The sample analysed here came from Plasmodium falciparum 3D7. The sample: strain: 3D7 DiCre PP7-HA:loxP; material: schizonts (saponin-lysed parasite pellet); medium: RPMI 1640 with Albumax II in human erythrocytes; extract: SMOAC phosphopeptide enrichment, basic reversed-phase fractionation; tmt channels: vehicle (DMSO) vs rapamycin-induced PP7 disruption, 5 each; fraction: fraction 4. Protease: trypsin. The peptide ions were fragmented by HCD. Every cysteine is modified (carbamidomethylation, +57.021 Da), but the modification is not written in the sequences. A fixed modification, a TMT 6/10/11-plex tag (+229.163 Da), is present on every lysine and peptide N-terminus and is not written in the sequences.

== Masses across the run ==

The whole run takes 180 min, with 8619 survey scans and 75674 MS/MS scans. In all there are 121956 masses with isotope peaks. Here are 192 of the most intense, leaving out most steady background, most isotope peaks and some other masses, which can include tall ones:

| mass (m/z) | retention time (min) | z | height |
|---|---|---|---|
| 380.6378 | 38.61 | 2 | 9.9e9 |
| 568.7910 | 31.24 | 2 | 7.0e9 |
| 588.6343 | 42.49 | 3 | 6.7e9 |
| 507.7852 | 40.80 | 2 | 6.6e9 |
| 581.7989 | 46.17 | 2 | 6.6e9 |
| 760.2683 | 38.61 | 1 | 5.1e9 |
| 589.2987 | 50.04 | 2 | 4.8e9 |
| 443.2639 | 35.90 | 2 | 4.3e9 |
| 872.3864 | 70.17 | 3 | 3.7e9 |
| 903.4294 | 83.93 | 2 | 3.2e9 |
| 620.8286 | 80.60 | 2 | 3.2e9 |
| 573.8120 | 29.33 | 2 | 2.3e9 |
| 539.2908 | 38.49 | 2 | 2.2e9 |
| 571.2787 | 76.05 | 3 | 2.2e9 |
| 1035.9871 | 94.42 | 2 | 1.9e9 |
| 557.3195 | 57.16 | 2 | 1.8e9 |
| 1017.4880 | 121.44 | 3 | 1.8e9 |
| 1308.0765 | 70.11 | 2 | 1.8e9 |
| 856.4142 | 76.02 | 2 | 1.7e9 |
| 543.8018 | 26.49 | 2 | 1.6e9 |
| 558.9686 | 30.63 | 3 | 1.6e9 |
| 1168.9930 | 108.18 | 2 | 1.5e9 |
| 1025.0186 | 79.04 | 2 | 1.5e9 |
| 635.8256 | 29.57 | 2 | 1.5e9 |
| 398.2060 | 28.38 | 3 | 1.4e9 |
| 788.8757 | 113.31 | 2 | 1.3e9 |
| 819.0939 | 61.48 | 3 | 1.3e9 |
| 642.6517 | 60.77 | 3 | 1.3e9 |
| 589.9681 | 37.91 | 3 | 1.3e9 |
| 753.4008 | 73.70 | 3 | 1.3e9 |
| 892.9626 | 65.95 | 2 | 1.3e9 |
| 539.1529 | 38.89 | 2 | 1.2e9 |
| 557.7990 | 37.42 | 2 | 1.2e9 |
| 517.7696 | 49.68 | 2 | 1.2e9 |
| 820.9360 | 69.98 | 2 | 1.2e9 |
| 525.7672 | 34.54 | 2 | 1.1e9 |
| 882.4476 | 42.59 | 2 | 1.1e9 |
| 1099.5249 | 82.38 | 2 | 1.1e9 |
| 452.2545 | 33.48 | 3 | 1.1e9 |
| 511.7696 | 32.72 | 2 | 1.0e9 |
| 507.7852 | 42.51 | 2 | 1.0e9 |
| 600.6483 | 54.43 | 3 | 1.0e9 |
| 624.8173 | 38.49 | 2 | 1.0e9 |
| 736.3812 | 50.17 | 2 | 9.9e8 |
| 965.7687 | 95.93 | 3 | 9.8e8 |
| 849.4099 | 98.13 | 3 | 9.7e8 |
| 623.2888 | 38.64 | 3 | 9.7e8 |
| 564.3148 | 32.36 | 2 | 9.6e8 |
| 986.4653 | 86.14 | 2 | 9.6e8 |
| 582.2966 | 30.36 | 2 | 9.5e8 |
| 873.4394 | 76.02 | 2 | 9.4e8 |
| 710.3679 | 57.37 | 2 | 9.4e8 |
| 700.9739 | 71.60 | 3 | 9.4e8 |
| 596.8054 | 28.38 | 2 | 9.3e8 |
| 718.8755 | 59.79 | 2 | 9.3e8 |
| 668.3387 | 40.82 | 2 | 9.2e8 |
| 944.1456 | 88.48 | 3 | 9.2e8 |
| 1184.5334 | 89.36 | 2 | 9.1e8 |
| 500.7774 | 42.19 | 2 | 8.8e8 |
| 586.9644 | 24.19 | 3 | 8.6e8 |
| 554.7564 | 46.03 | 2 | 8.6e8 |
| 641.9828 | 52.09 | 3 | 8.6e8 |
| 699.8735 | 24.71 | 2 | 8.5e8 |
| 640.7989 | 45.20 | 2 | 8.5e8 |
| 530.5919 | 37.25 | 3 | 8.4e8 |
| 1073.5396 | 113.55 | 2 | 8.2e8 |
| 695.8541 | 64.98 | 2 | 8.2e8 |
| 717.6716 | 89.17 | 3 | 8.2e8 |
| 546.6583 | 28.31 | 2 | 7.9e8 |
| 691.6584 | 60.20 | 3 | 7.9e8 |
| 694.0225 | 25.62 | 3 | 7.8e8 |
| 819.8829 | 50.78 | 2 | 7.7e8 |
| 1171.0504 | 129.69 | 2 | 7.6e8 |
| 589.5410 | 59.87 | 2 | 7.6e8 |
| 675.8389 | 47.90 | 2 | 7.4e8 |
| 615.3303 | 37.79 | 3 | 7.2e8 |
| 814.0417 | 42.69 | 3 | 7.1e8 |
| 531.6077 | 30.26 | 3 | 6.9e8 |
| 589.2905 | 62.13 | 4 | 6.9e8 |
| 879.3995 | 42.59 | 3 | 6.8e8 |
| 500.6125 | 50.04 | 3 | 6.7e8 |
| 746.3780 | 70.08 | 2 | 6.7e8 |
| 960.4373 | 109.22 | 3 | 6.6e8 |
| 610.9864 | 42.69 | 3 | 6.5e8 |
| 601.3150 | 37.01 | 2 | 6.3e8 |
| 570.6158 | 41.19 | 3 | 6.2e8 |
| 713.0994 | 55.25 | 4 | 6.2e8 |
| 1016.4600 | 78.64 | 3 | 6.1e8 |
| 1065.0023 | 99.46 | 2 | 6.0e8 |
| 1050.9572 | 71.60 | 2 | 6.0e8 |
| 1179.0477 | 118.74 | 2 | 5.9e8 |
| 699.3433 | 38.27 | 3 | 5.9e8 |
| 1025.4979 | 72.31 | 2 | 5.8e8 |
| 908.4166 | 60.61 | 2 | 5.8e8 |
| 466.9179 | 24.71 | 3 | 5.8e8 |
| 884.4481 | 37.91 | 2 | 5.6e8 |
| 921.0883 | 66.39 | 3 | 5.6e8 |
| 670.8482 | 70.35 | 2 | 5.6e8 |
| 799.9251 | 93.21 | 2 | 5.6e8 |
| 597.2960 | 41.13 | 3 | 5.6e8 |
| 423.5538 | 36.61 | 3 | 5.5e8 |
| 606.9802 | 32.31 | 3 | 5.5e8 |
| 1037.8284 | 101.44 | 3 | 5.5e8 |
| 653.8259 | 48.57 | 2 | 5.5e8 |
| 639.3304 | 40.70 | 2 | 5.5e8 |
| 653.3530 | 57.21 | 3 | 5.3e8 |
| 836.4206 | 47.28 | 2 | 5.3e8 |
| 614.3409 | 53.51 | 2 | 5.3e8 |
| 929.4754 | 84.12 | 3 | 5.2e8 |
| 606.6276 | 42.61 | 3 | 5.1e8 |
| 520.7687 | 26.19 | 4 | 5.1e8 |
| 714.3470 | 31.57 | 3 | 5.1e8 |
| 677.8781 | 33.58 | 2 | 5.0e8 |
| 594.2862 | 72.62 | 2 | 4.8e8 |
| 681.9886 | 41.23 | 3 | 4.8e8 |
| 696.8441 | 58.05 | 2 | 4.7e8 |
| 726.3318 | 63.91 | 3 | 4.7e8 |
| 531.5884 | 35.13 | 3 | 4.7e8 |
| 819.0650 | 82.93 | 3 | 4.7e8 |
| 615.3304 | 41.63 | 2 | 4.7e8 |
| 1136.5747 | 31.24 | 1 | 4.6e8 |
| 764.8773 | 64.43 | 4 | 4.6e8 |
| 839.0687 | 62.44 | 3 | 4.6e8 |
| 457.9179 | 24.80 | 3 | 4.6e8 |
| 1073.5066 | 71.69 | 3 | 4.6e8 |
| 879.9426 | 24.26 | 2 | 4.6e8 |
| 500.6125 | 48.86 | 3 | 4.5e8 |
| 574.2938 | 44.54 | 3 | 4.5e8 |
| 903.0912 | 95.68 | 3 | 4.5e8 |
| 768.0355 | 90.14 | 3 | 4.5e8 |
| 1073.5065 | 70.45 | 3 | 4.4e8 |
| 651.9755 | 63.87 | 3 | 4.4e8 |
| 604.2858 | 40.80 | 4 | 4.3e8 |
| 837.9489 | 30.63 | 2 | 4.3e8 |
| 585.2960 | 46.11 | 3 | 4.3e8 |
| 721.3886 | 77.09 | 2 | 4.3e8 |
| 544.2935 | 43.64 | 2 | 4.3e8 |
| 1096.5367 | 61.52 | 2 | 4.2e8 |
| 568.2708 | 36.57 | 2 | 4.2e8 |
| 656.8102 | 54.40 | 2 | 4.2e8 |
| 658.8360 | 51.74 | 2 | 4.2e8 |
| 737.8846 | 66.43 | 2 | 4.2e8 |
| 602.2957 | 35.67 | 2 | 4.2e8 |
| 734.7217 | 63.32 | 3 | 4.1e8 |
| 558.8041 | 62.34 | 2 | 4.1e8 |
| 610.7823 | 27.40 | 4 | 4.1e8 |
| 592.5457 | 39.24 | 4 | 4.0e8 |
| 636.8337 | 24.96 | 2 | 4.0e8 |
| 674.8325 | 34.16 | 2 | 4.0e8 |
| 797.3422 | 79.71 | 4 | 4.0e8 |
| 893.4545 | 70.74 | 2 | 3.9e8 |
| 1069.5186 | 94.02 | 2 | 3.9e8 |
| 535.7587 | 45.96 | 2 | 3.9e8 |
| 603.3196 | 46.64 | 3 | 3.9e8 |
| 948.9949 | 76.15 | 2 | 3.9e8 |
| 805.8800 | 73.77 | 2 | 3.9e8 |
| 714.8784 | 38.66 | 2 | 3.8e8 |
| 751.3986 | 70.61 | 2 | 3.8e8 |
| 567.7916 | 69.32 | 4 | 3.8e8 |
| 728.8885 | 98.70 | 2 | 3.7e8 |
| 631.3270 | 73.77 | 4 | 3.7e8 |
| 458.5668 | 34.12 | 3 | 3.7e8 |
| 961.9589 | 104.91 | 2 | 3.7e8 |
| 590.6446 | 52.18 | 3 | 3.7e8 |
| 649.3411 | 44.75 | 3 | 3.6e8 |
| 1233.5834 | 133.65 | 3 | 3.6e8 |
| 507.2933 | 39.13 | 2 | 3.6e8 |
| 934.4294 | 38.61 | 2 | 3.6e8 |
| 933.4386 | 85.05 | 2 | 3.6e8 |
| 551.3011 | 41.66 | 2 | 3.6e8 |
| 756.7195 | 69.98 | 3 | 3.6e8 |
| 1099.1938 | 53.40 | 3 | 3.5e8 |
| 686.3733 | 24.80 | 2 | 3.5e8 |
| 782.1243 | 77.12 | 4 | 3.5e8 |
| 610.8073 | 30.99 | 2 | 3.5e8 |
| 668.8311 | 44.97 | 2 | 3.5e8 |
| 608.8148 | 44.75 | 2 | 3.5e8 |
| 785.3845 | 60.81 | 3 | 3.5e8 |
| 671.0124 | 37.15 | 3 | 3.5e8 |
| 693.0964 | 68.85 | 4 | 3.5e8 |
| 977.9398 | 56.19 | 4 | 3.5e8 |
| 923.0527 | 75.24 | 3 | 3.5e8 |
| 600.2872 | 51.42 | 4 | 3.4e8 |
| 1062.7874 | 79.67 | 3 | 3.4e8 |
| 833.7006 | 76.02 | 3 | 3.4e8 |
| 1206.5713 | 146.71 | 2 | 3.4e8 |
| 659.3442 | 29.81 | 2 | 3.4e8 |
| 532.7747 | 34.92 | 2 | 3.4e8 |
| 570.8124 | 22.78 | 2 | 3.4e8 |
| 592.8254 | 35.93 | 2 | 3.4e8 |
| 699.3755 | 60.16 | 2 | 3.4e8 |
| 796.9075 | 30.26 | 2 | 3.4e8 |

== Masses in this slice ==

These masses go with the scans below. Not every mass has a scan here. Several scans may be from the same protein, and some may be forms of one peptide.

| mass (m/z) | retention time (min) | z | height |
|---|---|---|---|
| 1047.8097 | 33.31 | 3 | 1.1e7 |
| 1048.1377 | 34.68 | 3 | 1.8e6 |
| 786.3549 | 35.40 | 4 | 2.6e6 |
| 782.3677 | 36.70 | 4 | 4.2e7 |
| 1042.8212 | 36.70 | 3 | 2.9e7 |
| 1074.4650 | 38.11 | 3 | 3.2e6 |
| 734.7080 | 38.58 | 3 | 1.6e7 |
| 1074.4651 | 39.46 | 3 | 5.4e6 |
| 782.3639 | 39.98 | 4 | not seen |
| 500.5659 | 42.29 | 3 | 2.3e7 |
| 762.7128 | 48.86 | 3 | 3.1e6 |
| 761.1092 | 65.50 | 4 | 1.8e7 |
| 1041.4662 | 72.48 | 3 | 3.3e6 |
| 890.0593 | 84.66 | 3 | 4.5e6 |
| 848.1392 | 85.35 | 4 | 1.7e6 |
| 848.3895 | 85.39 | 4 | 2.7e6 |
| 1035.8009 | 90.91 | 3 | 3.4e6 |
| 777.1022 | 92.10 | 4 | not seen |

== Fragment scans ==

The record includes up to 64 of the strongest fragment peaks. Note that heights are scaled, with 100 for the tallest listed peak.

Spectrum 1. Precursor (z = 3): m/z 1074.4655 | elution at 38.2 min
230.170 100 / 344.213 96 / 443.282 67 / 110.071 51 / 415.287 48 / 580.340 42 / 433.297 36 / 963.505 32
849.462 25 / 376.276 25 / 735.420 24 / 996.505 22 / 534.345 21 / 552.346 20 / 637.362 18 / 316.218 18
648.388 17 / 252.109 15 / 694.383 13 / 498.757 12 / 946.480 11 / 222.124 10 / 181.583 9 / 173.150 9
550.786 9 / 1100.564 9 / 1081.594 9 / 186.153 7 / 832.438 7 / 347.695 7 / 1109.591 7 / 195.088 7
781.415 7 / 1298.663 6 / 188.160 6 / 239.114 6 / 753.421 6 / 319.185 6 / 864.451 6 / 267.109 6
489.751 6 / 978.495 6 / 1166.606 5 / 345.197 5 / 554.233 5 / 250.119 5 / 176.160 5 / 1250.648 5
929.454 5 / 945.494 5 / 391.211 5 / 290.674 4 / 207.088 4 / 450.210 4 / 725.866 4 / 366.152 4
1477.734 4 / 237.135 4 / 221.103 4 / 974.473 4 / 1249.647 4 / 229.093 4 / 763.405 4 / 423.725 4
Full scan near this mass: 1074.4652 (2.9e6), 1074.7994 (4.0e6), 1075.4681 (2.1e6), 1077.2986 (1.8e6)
Marked peaks:
376.276: y1 +K
433.297: y2 +G
534.345: y3 +T
648.388: y4 +N
735.420: y5 +S
849.462: y6 +N
963.505: y7 +N
1100.564: y8 +H
550.786: y8++
1298.663: y10 +PT
344.213: b1 +N
443.282: b2 +V
580.340: b3 +H
290.674: b3++
637.362: b4 +G
319.185: b4++
694.383: b5 +G
347.695: b5++
781.415: b6 +S
391.211: b6++
996.505: b8 +TN
498.757: b8++
1109.591: b9 +L
1166.606: b10 +G
832.438: y6-NH3
945.494: y7-H2O
946.480: y7-NH3
763.405: b6-H2O
864.451: b7-H2O
978.495: b8-H2O
489.751: b8-H2O++
1249.647: b11-H3PO4
1477.734: b13-H3PO4
316.218: a1
415.287: a2
552.346: a3
753.421: a6
1081.594: a9
195.088: int. HG
221.103: int. TH-H2O
229.093: int. NN
237.135: int. VH
239.114: int. TH
252.109: int. HN
366.152: int. HNN
450.210: int. PTHN
110.071: imm(H)
230.170: whole tag
1250.648: b11-H3PO4 isotope
Assignment: NVHGGSTNLGT(+79.97)NNS(+79.97)T(+79.97)PTHNNSNTGK
Posterior probability: 85%

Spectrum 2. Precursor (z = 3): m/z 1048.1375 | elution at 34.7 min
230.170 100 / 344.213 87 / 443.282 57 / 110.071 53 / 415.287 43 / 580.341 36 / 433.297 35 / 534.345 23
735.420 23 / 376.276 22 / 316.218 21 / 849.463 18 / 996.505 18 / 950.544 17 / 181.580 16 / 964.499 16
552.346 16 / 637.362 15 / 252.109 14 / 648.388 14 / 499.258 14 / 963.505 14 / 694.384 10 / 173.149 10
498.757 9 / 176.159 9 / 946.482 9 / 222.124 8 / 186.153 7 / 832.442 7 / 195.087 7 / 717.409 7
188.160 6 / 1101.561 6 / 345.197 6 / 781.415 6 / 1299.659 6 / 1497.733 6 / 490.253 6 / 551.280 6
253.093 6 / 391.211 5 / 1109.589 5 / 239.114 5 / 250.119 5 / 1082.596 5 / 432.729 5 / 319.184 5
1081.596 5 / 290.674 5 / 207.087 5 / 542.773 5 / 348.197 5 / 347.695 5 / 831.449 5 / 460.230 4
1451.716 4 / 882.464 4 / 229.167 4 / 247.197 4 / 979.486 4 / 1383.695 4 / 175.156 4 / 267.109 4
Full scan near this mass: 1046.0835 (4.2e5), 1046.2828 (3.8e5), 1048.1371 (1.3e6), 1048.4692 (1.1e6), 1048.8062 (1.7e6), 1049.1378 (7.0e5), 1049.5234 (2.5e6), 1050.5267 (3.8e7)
Compared with scan 1, the neutral mass is about 78.98 Da lighter. Recurring here: that scan's b8++, b9, y1, y2, y3, y4, y5 and y6.
Marked peaks:
376.276: y1 +K
433.297: y2 +G
534.345: y3 +T
648.388: y4 +N
735.420: y5 +S
849.463: y6 +N
964.499: y7 +N(+0.98)
551.280: y8++ +H
1299.659: y10 +PT
344.213: b1 +N
443.282: b2 +V
580.341: b3 +H
290.674: b3++
637.362: b4 +G
319.184: b4++
694.384: b5 +G
347.695: b5++
781.415: b6 +S
391.211: b6++
882.464: b7 +T
996.505: b8 +N
498.757: b8++
1109.589: b9 +L
717.409: y5-H2O
831.449: y6-H2O
832.442: y6-NH3
946.482: y7-H2O
432.729: b7-H2O++
979.486: b8-NH3
316.218: a1
415.287: a2
552.346: a3
1081.596: a9
195.087: int. HG
239.114: int. TH
252.109: int. HGG
253.093: int. HN(+0.98)
110.071: imm(H)
230.170: whole tag
1082.596: a9 isotope
Assignment: NVHGGSTNLGT(+79.97)NNS(+79.97)TPTHN(+0.98)NSNTGK
Posterior probability: 85%

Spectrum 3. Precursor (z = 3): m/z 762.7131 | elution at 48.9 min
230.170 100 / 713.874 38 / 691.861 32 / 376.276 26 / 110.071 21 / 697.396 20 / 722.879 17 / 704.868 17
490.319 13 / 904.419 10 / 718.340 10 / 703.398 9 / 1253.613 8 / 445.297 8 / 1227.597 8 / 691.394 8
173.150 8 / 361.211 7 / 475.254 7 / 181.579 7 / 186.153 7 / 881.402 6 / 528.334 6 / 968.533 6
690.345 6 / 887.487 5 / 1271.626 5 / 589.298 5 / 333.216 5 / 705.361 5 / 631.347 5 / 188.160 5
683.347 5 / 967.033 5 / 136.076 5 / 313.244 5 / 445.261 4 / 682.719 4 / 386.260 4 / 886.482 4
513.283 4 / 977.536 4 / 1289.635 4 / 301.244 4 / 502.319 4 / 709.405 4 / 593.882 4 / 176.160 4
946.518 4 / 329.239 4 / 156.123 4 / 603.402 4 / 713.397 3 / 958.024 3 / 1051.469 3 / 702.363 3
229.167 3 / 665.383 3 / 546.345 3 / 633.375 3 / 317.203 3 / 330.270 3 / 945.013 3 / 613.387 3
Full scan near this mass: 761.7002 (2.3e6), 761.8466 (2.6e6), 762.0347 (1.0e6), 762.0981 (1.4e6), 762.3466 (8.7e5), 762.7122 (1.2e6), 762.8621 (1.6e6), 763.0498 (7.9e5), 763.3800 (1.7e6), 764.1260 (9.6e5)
Marked peaks:
376.276: y1 +K
691.861: y7++
317.203: b1 +S
445.261: b2 +Q
702.363: b4 +QE
904.419: b6 +SD
631.347: b7++ +K
445.297: y2-H3PO4
546.345: y3-H3PO4
633.375: y4-H3PO4
683.347: y7-NH3++
230.170: whole tag
Assignment: SQQESDKLT(+79.97)STS(+79.97)K
Posterior probability: 75%
Other possibilities: SQQESDKLTS(+79.97)TS(+79.97)K 10%; SQQESDKLT(+79.97)S(+79.97)TSK 5%; SQQESDKLT(+79.97)ST(+79.97)SK 5%

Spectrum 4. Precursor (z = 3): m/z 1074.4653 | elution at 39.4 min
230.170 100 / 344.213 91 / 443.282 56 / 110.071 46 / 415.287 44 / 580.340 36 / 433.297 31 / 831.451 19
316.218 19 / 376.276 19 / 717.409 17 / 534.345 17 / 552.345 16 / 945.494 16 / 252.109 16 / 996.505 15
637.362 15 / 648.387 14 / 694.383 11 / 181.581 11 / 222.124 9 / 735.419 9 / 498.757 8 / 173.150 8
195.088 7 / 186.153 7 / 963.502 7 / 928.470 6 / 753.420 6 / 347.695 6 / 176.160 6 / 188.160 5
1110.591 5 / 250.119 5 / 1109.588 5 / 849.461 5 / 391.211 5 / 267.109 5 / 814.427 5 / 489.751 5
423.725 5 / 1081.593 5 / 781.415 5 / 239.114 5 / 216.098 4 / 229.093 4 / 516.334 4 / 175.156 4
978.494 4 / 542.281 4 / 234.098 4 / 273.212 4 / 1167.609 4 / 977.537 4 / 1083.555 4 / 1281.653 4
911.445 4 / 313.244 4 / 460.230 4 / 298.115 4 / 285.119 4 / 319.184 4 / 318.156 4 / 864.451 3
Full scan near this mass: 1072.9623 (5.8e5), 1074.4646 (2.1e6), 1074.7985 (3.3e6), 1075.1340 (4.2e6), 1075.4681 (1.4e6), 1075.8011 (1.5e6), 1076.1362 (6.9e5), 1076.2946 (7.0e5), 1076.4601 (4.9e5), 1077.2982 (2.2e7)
Marked peaks:
376.276: y1 +K
433.297: y2 +G
534.345: y3 +T
648.387: y4 +N
735.419: y5 +S
849.461: y6 +N
963.502: y7 +N
344.213: b1 +N
443.282: b2 +V
580.340: b3 +H
637.362: b4 +G
319.184: b4++
694.383: b5 +G
347.695: b5++
781.415: b6 +S
391.211: b6++
996.505: b8 +TN
498.757: b8++
1109.588: b9 +L
516.334: y3-H2O
717.409: y5-H2O
831.451: y6-H2O
945.494: y7-H2O
864.451: b7-H2O
978.494: b8-H2O
489.751: b8-H2O++
316.218: a1
415.287: a2
552.345: a3
753.420: a6
1081.593: a9
195.088: int. HG
216.098: int. TN
229.093: int. NN
239.114: int. TH
252.109: int. HN
110.071: imm(H)
230.170: whole tag
1110.591: b9 isotope
Assignment: NVHGGSTNLGT(+79.97)NNS(+79.97)T(+79.97)PTHNNSNTGK
Posterior probability: 20%
Other possibilities: NVHGGSTNLGTNNS(+79.97)T(+79.97)PT(+79.97)HNNSNTGK 15%; NVHGGSTNLGT(+79.97)NNST(+79.97)PT(+79.97)HNNSNTGK 10%; NVHGGSTNLGT(+79.97)NNS(+79.97)TPT(+79.97)HNNSNTGK 10%

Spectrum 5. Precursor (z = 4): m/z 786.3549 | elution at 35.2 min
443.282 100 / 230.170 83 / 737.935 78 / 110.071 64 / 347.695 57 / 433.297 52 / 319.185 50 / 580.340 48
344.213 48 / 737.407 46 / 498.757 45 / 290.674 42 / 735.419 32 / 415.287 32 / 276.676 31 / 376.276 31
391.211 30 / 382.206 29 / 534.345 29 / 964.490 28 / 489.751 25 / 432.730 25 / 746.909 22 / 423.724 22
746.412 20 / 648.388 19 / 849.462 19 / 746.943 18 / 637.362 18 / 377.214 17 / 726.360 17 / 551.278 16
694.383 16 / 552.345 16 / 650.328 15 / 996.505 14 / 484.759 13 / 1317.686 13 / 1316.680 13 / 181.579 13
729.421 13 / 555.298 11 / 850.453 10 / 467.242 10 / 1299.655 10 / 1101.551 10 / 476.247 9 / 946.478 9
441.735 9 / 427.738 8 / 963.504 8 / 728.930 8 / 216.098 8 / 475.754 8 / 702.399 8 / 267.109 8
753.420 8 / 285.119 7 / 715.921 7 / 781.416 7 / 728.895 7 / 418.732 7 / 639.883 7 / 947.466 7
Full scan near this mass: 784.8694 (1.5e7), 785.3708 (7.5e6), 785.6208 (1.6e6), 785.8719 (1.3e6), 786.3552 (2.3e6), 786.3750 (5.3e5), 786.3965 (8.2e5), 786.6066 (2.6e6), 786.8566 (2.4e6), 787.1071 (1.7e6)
The same neutral mass as scan 2, at another charge. A modification may sit on another residue here, which would move the fragments between the two sites. Shared peaks include scan 2's y2, y3, y4, y5, y6, y7, y8++ and y10.
Marked peaks:
376.276: y1 +K
433.297: y2 +G
534.345: y3 +T
648.388: y4 +N
735.419: y5 +S
849.462: y6 +N
964.490: y7 +N(+0.98)
1101.551: y8 +H
551.278: y8++
1299.655: y10 +PT
650.328: y10++
344.213: b1 +N
443.282: b2 +V
580.340: b3 +H
290.674: b3++
637.362: b4 +G
319.185: b4++
694.383: b5 +G
347.695: b5++
781.416: b6 +S
391.211: b6++
441.735: b7++ +T
996.505: b8 +N
498.757: b8++
555.298: b9++ +L
946.478: y7-H2O
947.466: y7-NH3
382.206: b6-H2O++
432.730: b7-H2O++
489.751: b8-H2O++
415.287: a2
552.345: a3
753.420: a6
216.098: int. TN
110.071: imm(H)
230.170: whole tag
Assignment: NVHGGSTNLGT(+79.97)NNST(+79.97)PTHN(+0.98)NSNTGK
Posterior probability: 75%
Other possibilities: NVHGGSTNLGT(+79.97)NNST(+79.97)PTHNN(+0.98)SNTGK 15%

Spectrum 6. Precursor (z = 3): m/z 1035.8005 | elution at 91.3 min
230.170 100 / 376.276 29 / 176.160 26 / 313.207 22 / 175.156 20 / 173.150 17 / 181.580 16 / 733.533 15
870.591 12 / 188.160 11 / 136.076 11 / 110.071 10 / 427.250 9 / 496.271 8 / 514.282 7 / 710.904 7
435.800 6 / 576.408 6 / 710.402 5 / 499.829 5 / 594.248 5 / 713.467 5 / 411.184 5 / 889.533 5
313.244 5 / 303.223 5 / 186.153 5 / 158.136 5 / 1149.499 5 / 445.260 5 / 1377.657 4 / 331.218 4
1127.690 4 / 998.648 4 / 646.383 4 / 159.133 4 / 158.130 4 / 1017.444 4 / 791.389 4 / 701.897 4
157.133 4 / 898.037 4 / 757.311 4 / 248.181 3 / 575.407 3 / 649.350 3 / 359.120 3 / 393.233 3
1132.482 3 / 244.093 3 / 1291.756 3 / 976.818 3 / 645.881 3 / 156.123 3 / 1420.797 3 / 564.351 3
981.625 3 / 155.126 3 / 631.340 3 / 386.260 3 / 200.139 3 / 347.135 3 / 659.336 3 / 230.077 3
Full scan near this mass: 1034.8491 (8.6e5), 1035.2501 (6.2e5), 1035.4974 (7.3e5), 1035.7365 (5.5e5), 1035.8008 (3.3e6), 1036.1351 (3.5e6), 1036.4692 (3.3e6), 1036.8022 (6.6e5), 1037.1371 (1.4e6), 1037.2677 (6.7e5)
Marked peaks:
376.276: y1 +K
733.533: y2 +K
870.591: y3 +H
435.800: y3++
998.648: y4 +Q
499.829: y4++
1127.690: y5 +E
564.351: y5++
411.184: b1 +T(+79.97)
981.625: y4-NH3
427.250: b2-H3PO4
514.282: b3-H3PO4
594.248: b3-H2O
757.311: b4-H2O
791.389: b5-H3PO4
1149.499: b8-H3PO4
359.120: int. NED
110.071: imm(H)
136.076: imm(Y)
230.170: whole tag
Assignment: T(+79.97)NSYNEDNLMDEY(+79.97)EQHKK
Posterior probability: 35%
Other possibilities: TNS(+79.97)Y(+79.97)NEDNLMDEYEQHKK 20%; T(+79.97)NSY(+79.97)NEDNLMDEYEQHKK 15%; TNS(+79.97)YNEDNLMDEY(+79.97)EQHKK 15%

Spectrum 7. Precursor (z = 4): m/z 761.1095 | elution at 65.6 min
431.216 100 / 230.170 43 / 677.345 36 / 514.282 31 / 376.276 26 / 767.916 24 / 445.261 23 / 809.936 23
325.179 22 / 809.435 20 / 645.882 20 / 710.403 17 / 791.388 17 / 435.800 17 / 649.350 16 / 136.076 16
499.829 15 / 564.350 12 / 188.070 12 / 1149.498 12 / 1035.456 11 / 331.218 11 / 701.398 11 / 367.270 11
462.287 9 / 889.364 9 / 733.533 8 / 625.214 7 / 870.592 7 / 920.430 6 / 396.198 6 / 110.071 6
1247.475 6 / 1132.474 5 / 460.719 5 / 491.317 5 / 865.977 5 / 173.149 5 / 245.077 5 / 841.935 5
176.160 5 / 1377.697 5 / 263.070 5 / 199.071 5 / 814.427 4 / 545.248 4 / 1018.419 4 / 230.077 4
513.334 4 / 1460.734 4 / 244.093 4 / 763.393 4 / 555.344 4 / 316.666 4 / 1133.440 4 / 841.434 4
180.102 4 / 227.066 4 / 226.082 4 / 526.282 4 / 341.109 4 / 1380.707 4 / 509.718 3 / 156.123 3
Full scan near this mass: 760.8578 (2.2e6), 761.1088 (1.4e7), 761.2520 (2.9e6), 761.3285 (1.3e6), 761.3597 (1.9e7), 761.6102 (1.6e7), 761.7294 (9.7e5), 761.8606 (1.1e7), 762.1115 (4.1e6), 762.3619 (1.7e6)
Marked peaks:
376.276: y1 +K
733.533: y2 +K
367.270: y2++
870.592: y3 +H
435.800: y3++
499.829: y4++ +Q
564.350: y5++ +E
645.882: y6++ +Y
710.403: y7++ +E
767.916: y8++ +D
841.434: y9++ +M(+15.99)
331.218: b1 +T
445.261: b2 +N
889.364: b5 +S(+79.97)YN
1133.440: b7 +ED
1247.475: b8 +N
491.317: y4-NH3++
555.344: y5-H2O++
701.398: y7-H2O++
809.435: y9-CH4SO++
514.282: b3-H3PO4
677.345: b4-H3PO4
791.388: b5-H3PO4
920.430: b6-H3PO4
1035.456: b7-H3PO4
1149.498: b8-H3PO4
226.082: int. NE-H2O
227.066: int. ED-H2O
230.077: int. DN
244.093: int. NE
245.077: int. ED
263.070: int. M(+15.99)D
110.071: imm(H)
136.076: imm(Y)
230.170: whole tag
809.936: y9-CH4SO++ isotope
841.935: y9++ isotope
Assignment: TNS(+79.97)YNEDNLM(+15.99)DEYEQHKK
Posterior probability: 99%

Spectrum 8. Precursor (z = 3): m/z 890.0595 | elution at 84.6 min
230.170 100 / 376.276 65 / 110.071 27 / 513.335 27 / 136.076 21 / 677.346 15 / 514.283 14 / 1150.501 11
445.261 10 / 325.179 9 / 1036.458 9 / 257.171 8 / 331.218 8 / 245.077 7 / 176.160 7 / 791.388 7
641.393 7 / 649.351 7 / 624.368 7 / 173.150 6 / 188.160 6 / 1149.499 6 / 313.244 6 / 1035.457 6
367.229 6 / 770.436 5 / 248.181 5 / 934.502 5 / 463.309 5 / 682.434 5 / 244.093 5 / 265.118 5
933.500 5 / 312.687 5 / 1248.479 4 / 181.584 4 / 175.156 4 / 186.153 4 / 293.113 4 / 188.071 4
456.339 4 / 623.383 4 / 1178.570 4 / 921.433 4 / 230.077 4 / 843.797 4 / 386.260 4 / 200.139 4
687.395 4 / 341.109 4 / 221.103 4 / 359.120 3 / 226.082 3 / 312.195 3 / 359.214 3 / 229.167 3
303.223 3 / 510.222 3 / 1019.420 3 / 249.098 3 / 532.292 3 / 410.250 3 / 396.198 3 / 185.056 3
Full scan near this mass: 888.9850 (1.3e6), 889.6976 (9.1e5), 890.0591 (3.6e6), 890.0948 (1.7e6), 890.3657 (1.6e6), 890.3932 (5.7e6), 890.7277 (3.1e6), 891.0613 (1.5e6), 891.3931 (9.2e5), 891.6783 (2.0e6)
Compared with scan 7, the neutral mass is about 373.25 Da lighter. Recurring here: that scan's b1, b2 and y1.
Marked peaks:
376.276: y1 +K
513.335: y2 +H
257.171: y2++
641.393: y3 +Q
770.436: y4 +E
933.500: y5 +Y
331.218: b1 +T
445.261: b2 +N
623.383: y3-H2O
624.368: y3-NH3
312.687: y3-NH3++
514.283: b3-H3PO4
677.346: b4-H3PO4
791.388: b5-H3PO4
1035.457: b7-H3PO4
1149.499: b8-H3PO4
303.223: a1
226.082: int. NE-H2O
230.077: int. DN
244.093: int. NE
245.077: int. ED
265.118: int. EY-CO
293.113: int. EY
341.109: int. NED-H2O
359.120: int. NED
110.071: imm(H)
136.076: imm(Y)
230.170: whole tag
934.502: y5 isotope
Assignment: TNS(+79.97)YNEDNLMDEYEQHK
Posterior probability: 99%

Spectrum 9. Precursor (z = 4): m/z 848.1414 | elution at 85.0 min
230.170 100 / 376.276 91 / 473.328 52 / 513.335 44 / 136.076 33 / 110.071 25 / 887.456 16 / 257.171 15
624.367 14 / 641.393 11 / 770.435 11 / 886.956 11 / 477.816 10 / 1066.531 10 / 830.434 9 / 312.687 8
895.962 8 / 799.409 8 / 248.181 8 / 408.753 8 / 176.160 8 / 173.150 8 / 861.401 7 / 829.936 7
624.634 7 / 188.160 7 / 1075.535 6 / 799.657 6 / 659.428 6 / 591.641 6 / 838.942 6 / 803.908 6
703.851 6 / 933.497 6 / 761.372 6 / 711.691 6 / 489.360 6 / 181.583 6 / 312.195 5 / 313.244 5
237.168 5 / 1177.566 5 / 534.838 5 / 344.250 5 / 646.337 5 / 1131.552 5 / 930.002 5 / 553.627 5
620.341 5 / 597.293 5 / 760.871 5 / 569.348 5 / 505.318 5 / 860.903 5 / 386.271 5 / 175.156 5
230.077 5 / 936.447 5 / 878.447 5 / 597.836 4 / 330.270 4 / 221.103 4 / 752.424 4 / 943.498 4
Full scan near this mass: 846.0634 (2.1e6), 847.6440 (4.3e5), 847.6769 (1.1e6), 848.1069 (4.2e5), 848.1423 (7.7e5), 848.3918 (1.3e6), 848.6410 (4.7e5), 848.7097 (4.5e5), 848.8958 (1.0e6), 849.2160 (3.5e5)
Relative to scan 8, this peptide measures about 721.38 Da heavier. The peaks in common include that scan's y1, y2, y2++, y3 and y4.
Marked peaks:
376.276: y1 +K
513.335: y2 +H
257.171: y2++
641.393: y3 +Q
770.435: y4 +E
386.271: b1 +R
624.367: y3-NH3
312.687: y3-NH3++
752.424: y4-H2O
477.816: b4-H3PO4++
534.838: b5-H3PO4++
838.942: b10-H3PO4++
895.962: b11-H3PO4++
1075.535: b14-H3PO4++
230.077: int. DN
110.071: imm(H)
136.076: imm(Y)
230.170: whole tag
Assignment: RQKT(+79.97)NSYNEDNLMDEY(+79.97)EQHK
Posterior probability: 65%
Other possibilities: RQKT(+79.97)NS(+79.97)YNEDNLMDEYEQHK 20%; RQKT(+79.97)NSY(+79.97)NEDNLMDEYEQHK 15%

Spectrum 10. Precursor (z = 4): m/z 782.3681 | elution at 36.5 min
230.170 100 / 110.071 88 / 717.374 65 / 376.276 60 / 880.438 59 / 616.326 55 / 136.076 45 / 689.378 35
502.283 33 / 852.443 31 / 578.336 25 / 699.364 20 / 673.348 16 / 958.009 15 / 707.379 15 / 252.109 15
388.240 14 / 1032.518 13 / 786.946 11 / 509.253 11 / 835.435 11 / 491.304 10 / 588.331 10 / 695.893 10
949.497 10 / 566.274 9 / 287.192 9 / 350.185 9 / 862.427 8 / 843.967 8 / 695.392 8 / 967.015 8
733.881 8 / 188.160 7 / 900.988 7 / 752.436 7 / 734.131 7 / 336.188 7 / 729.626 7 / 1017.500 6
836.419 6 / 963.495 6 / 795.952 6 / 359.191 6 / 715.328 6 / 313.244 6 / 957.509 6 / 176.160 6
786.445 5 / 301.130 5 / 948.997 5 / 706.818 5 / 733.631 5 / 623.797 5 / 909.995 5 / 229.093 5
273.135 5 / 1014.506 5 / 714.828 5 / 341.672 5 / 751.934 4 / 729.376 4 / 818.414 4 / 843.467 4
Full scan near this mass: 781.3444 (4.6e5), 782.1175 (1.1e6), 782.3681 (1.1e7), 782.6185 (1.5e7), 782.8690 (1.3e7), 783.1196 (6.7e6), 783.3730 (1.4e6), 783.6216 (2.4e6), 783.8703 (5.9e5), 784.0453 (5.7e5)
Marked peaks:
376.276: y1 +K
491.304: y2 +D
578.336: y3 +S
707.379: y4 +E
835.435: y5 +Q
963.495: y6 +Q
287.192: b1 +G
388.240: b2 +T
502.283: b3 +N
616.326: b4 +N
717.374: b5 +T
880.438: b6 +Y
1017.500: b7 +H
509.253: b7++
566.274: b8++ +N
818.414: y5-NH3
1032.518: y7-H3PO4
695.392: y8-H3PO4++
751.934: y9-H3PO4++
699.364: b5-H2O
862.427: b6-H2O
714.828: b11-H3PO4++
588.331: a4
689.378: a5
852.443: a6
229.093: int. NN
252.109: int. HN
273.135: int. YH-CO
301.130: int. YH
110.071: imm(H)
136.076: imm(Y)
230.170: whole tag
695.893: y8-H3PO4++ isotope
715.328: b11-H3PO4++ isotope
752.436: y9-H3PO4++ isotope
Assignment: GTNNTYHNNNS(+79.97)IKS(+79.97)QQESDK
Posterior probability: 99%

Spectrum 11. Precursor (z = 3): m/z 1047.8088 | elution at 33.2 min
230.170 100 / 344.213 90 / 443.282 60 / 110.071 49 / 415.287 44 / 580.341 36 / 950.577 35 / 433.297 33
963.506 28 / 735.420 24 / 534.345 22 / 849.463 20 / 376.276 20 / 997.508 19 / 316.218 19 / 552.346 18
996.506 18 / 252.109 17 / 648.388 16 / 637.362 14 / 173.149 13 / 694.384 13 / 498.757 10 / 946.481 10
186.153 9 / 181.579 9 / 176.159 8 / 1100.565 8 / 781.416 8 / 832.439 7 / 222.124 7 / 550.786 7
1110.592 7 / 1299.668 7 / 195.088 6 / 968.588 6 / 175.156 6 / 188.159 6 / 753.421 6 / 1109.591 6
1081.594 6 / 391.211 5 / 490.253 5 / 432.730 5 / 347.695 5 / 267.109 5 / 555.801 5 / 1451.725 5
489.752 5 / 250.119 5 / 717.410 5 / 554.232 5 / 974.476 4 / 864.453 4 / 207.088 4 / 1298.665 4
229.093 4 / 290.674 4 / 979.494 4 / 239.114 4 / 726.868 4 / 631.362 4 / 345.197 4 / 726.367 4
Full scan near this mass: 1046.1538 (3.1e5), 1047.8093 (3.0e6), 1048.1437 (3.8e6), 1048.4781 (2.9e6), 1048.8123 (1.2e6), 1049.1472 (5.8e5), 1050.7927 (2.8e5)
Marked peaks:
376.276: y1 +K
433.297: y2 +G
534.345: y3 +T
648.388: y4 +N
735.420: y5 +S
849.463: y6 +N
963.506: y7 +N
1100.565: y8 +H
550.786: y8++
1298.665: y10 +PT
344.213: b1 +N
443.282: b2 +V
580.341: b3 +H
290.674: b3++
637.362: b4 +G
694.384: b5 +G
347.695: b5++
781.416: b6 +S
391.211: b6++
996.506: b8 +TN
498.757: b8++
1109.591: b9 +L
631.362: y4-NH3
717.410: y5-H2O
832.439: y6-NH3
946.481: y7-NH3
864.453: b7-H2O
432.730: b7-H2O++
489.752: b8-H2O++
316.218: a1
415.287: a2
552.346: a3
753.421: a6
1081.594: a9
195.088: int. HG
229.093: int. NN
239.114: int. TH
252.109: int. HN
110.071: imm(H)
230.170: whole tag
490.253: b8-H2O++ isotope
997.508: b8 isotope
1110.592: b9 isotope
1299.668: y10 isotope
Assignment: NVHGGSTNLGTNNS(+79.97)T(+79.97)PTHNNSNTGK
Posterior probability: 35%
Other possibilities: NVHGGSTNLGT(+79.97)NNST(+79.97)PTHNNSNTGK 35%; NVHGGSTNLGT(+79.97)NNS(+79.97)TPTHNNSNTGK 25%

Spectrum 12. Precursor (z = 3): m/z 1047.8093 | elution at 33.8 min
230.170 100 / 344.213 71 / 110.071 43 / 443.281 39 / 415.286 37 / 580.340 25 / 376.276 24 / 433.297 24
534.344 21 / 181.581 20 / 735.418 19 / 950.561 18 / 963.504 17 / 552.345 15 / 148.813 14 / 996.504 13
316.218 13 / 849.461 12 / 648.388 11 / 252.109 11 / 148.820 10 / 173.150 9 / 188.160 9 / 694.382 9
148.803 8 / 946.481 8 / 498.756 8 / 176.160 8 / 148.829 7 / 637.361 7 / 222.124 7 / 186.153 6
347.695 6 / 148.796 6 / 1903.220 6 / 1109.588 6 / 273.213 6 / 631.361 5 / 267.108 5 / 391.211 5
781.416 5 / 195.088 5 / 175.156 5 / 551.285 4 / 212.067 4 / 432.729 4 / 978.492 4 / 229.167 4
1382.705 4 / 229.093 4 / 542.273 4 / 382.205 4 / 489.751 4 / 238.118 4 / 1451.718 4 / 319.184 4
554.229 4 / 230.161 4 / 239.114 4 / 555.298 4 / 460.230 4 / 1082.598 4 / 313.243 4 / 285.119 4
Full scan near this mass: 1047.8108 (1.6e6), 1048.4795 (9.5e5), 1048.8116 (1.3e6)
Marked peaks:
376.276: y1 +K
433.297: y2 +G
534.344: y3 +T
648.388: y4 +N
735.418: y5 +S
849.461: y6 +N
963.504: y7 +N
344.213: b1 +N
443.281: b2 +V
580.340: b3 +H
637.361: b4 +G
319.184: b4++
694.382: b5 +G
347.695: b5++
781.416: b6 +S
391.211: b6++
996.504: b8 +TN
498.756: b8++
1109.588: b9 +L
555.298: b9++
631.361: y4-NH3
946.481: y7-NH3
542.273: y8-NH3++
382.205: b6-H2O++
432.729: b7-H2O++
978.492: b8-H2O
489.751: b8-H2O++
316.218: a1
415.286: a2
552.345: a3
195.088: int. HG
229.093: int. NN
239.114: int. TH
252.109: int. HN
110.071: imm(H)
230.170: whole tag
Assignment: NVHGGSTNLGTNNS(+79.97)T(+79.97)PTHNNSNTGK
Posterior probability: 25%
Other possibilities: NVHGGSTNLGT(+79.97)NNST(+79.97)PTHNNSNTGK 20%; NVHGGSTNLGTNNST(+79.97)PT(+79.97)HNNSNTGK 15%; NVHGGSTNLGT(+79.97)NNS(+79.97)TPTHNNSNTGK 15%

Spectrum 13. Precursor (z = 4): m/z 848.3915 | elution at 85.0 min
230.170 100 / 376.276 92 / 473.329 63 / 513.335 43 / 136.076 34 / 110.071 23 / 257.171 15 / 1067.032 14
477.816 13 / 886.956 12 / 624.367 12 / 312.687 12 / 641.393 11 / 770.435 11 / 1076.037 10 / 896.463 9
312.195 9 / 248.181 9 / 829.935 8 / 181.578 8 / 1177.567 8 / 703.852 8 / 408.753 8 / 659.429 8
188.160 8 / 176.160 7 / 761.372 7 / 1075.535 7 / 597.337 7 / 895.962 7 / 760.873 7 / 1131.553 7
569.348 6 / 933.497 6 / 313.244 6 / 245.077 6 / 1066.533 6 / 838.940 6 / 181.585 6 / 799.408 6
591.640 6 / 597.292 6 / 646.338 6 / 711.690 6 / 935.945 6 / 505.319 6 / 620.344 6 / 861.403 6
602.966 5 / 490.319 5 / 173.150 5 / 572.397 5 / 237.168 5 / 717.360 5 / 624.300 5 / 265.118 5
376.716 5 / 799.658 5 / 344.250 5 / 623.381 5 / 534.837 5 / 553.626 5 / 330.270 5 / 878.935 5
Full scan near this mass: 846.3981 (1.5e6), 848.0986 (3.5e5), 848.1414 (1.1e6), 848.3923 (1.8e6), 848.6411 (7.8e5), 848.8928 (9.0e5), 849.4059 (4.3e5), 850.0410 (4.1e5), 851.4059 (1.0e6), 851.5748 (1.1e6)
Marked peaks:
376.276: y1 +K
513.335: y2 +H
257.171: y2++
641.393: y3 +Q
770.435: y4 +E
933.497: y5 +Y
1177.567: y7 +DE
623.381: y3-H2O
624.367: y3-NH3
312.687: y3-NH3++
376.716: y4-H2O++
477.816: b4-H3PO4++
534.837: b5-H3PO4++
935.945: b11-H3PO4++
110.071: imm(H)
136.076: imm(Y)
230.170: whole tag
Assignment: RQKT(+79.97)NS(+79.97)YNEDNLMDEYEQHK with an M+1 precursor
Posterior probability: 45%
Other possibilities: RQKT(+79.97)NSY(+79.97)NEDNLMDEYEQHK with an M+1 precursor 40%; RQKT(+79.97)NSYNEDNLMDEY(+79.97)EQHK with an M+1 precursor 10%

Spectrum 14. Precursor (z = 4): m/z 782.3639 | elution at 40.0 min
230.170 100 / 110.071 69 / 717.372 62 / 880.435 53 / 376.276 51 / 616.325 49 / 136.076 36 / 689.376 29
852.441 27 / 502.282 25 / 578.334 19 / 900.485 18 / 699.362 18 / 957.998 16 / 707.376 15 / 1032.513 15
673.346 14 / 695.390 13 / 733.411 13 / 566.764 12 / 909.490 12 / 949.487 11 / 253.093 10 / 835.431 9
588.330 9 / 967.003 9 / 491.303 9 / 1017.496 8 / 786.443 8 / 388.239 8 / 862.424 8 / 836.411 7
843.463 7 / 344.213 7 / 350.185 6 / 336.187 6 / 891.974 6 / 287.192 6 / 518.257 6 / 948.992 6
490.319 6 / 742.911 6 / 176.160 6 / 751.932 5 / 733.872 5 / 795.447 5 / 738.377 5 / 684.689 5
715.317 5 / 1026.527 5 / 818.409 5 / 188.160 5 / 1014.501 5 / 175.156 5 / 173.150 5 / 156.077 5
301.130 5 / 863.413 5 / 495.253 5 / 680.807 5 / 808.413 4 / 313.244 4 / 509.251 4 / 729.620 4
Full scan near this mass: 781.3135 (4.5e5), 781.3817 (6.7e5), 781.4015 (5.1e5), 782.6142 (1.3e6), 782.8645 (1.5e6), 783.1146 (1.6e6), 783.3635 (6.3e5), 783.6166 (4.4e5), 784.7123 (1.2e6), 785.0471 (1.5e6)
The same precursor as scan 10, but 3 min later. Recurring here: that scan's b6, b7, b7++, y1, y2, y3, y4 and y5.
Marked peaks:
376.276: y1 +K
491.303: y2 +D
578.334: y3 +S
707.376: y4 +E
835.431: y5 +Q
287.192: b1 +G
388.239: b2 +T
502.282: b3 +N
616.325: b4 +N
717.372: b5 +T
880.435: b6 +Y
1017.496: b7 +H
509.251: b7++
818.409: y5-NH3
1032.513: y7-H3PO4
695.390: y8-H3PO4++
751.932: y9-H3PO4++
699.362: b5-H2O
862.424: b6-H2O
863.413: b6-NH3
588.330: a4
689.376: a5
852.441: a6
301.130: int. YH
110.071: imm(H)
136.076: imm(Y)
230.170: whole tag
Assignment: GTNNTYHNNNS(+79.97)IKS(+79.97)QQESDK
Posterior probability: 99%

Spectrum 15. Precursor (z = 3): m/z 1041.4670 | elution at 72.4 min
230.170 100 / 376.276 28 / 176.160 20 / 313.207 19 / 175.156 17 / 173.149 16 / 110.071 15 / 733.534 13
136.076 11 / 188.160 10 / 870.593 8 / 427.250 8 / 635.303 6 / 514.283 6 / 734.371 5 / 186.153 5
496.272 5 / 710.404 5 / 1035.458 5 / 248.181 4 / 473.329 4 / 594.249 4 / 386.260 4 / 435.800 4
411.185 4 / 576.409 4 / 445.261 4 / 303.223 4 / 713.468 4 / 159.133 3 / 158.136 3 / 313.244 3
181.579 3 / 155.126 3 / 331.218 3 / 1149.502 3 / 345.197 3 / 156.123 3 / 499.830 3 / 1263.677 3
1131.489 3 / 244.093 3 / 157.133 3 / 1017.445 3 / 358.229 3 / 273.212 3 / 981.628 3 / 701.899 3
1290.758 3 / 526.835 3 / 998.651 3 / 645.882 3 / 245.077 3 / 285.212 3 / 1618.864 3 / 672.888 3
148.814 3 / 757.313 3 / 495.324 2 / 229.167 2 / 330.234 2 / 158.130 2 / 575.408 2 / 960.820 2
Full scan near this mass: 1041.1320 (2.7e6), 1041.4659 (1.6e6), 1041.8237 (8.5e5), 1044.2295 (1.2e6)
Marked peaks:
376.276: y1 +K
733.534: y2 +K
870.593: y3 +H
435.800: y3++
998.651: y4 +Q
499.830: y4++
1290.758: y6 +YE
645.882: y6++
710.404: y7++ +E
411.185: b1 +T(+79.97)
981.628: y4-NH3
427.250: b2-H3PO4
514.283: b3-H3PO4
594.249: b3-H2O
757.313: b4-H3PO4
1035.458: parent-NH3+++
110.071: imm(H)
136.076: imm(Y)
230.170: whole tag
Assignment: T(+79.97)NSY(+79.97)NEDNLM(+15.99)DEYEQHKK with an M+1 precursor
Posterior probability: 30%
Other possibilities: TNS(+79.97)Y(+79.97)NEDNLM(+15.99)DEYEQHKK with an M+1 precursor 25%; T(+79.97)NS(+79.97)YNEDNLM(+15.99)DEYEQHKK with an M+1 precursor 20%; T(+79.97)NSYNEDNLM(+15.99)DEY(+79.97)EQHKK with an M+1 precursor 15%

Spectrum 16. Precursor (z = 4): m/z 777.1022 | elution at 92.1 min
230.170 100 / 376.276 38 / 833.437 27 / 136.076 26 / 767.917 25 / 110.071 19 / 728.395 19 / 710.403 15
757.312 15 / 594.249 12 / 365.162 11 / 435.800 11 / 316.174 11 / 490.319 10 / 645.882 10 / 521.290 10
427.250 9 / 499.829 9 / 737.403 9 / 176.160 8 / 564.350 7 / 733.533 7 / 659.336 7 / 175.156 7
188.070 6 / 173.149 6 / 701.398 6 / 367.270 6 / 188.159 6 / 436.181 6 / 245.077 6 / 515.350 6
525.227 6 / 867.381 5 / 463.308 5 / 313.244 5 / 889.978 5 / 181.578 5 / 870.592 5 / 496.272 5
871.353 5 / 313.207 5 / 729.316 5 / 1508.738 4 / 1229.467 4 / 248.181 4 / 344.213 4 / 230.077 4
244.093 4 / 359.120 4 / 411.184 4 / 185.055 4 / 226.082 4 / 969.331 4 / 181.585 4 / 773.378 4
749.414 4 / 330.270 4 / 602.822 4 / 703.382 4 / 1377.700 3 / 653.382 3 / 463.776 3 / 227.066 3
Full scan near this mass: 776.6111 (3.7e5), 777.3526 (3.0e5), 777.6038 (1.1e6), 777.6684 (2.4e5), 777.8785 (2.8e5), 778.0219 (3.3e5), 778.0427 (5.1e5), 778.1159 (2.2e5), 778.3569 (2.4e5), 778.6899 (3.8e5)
Relative to scan 7, this peptide measures about 63.97 Da heavier. Shared peaks include that scan's y2++, y3, y3++, y4++, y5++, y6++, y7++ and y8++.
Marked peaks:
376.276: y1 +K
733.533: y2 +K
367.270: y2++
870.592: y3 +H
435.800: y3++
499.829: y4++ +Q
564.350: y5++ +E
645.882: y6++ +Y
710.403: y7++ +E
767.917: y8++ +D
833.437: y9++ +M
889.978: y10++ +L
411.184: b1 +T(+79.97)
525.227: b2 +N
969.331: b5 +S(+79.97)YN
701.398: y7-H2O++
427.250: b2-H3PO4
594.249: b3-H3PO4
757.312: b4-H3PO4
871.353: b5-H3PO4
1229.467: b8-H3PO4
226.082: int. NE-H2O
227.066: int. ED-H2O
230.077: int. DN
244.093: int. NE
245.077: int. ED
359.120: int. NED
110.071: imm(H)
136.076: imm(Y)
230.170: whole tag
Assignment: T(+79.97)NS(+79.97)YNEDNLMDEYEQHKK
Posterior probability: 99%

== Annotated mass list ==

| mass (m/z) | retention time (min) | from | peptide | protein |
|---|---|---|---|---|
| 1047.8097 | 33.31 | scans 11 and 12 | NVHGGSTNLGTNNS(+79.97)T(+79.97)PTHNNSNTGK (site uncertain) | Bromodomain protein 2, putative (Q8I5S4) |
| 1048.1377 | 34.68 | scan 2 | NVHGGSTNLGT(+79.97)NNS(+79.97)TPTHN(+0.98)NSNTGK | Bromodomain protein 2, putative (Q8I5S4) |
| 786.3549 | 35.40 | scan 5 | NVHGGSTNLGT(+79.97)NNST(+79.97)PTHN(+0.98)NSNTGK (uncertain) | Bromodomain protein 2, putative (Q8I5S4) |
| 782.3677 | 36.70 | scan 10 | GTNNTYHNNNS(+79.97)IKS(+79.97)QQESDK | Bromodomain protein 2, putative (Q8I5S4) |
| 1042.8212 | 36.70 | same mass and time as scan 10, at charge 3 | GTNNTYHNNNS(+79.97)IKS(+79.97)QQESDK | Bromodomain protein 2, putative (Q8I5S4) |
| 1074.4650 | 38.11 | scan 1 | NVHGGSTNLGT(+79.97)NNS(+79.97)T(+79.97)PTHNNSNTGK | Bromodomain protein 2, putative (Q8I5S4) |
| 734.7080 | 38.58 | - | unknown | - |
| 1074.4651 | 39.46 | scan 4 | NVHGGSTNLGT(+79.97)NNS(+79.97)T(+79.97)PTHNNSNTGK (only a guess) | Bromodomain protein 2, putative (Q8I5S4), if the peptide is right |
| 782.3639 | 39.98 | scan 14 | GTNNTYHNNNS(+79.97)IKS(+79.97)QQESDK | Bromodomain protein 2, putative (Q8I5S4) |
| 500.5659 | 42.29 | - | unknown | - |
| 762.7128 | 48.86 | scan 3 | SQQESDKLT(+79.97)STS(+79.97)K (site uncertain) | Bromodomain protein 2, putative (Q8I5S4) |
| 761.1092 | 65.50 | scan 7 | TNS(+79.97)YNEDNLM(+15.99)DEYEQHKK | Bromodomain protein 2, putative (Q8I5S4) |
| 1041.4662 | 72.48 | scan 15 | T(+79.97)NSY(+79.97)NEDNLM(+15.99)DEYEQHKK with an M+1 precursor (site uncertain) | Bromodomain protein 2, putative (Q8I5S4) |
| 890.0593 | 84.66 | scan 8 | TNS(+79.97)YNEDNLMDEYEQHK | Bromodomain protein 2, putative (Q8I5S4) |
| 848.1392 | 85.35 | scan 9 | RQKT(+79.97)NSYNEDNLMDEY(+79.97)EQHK (site uncertain) | Bromodomain protein 2, putative (Q8I5S4) |
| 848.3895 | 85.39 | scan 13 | RQKT(+79.97)NS(+79.97)YNEDNLMDEYEQHK with an M+1 precursor (site uncertain) | Bromodomain protein 2, putative (Q8I5S4) |
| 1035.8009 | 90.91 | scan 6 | T(+79.97)NSYNEDNLMDEY(+79.97)EQHKK (site uncertain) | Bromodomain protein 2, putative (Q8I5S4) |
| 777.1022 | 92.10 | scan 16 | T(+79.97)NS(+79.97)YNEDNLMDEYEQHKK | Bromodomain protein 2, putative (Q8I5S4) |

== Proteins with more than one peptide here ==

- Scans 1, 2, 3, 5, 6, 7, 8, 9, 10, 11, 13, 14, 15 and 16: 6 peptides of Bromodomain protein 2, putative (PF3D7_1212900, Q8I5S4). These scans cover residues 376-401, 422-446 and 469-489 of its 1088 residues. Scans 4 and 12 may belong here too.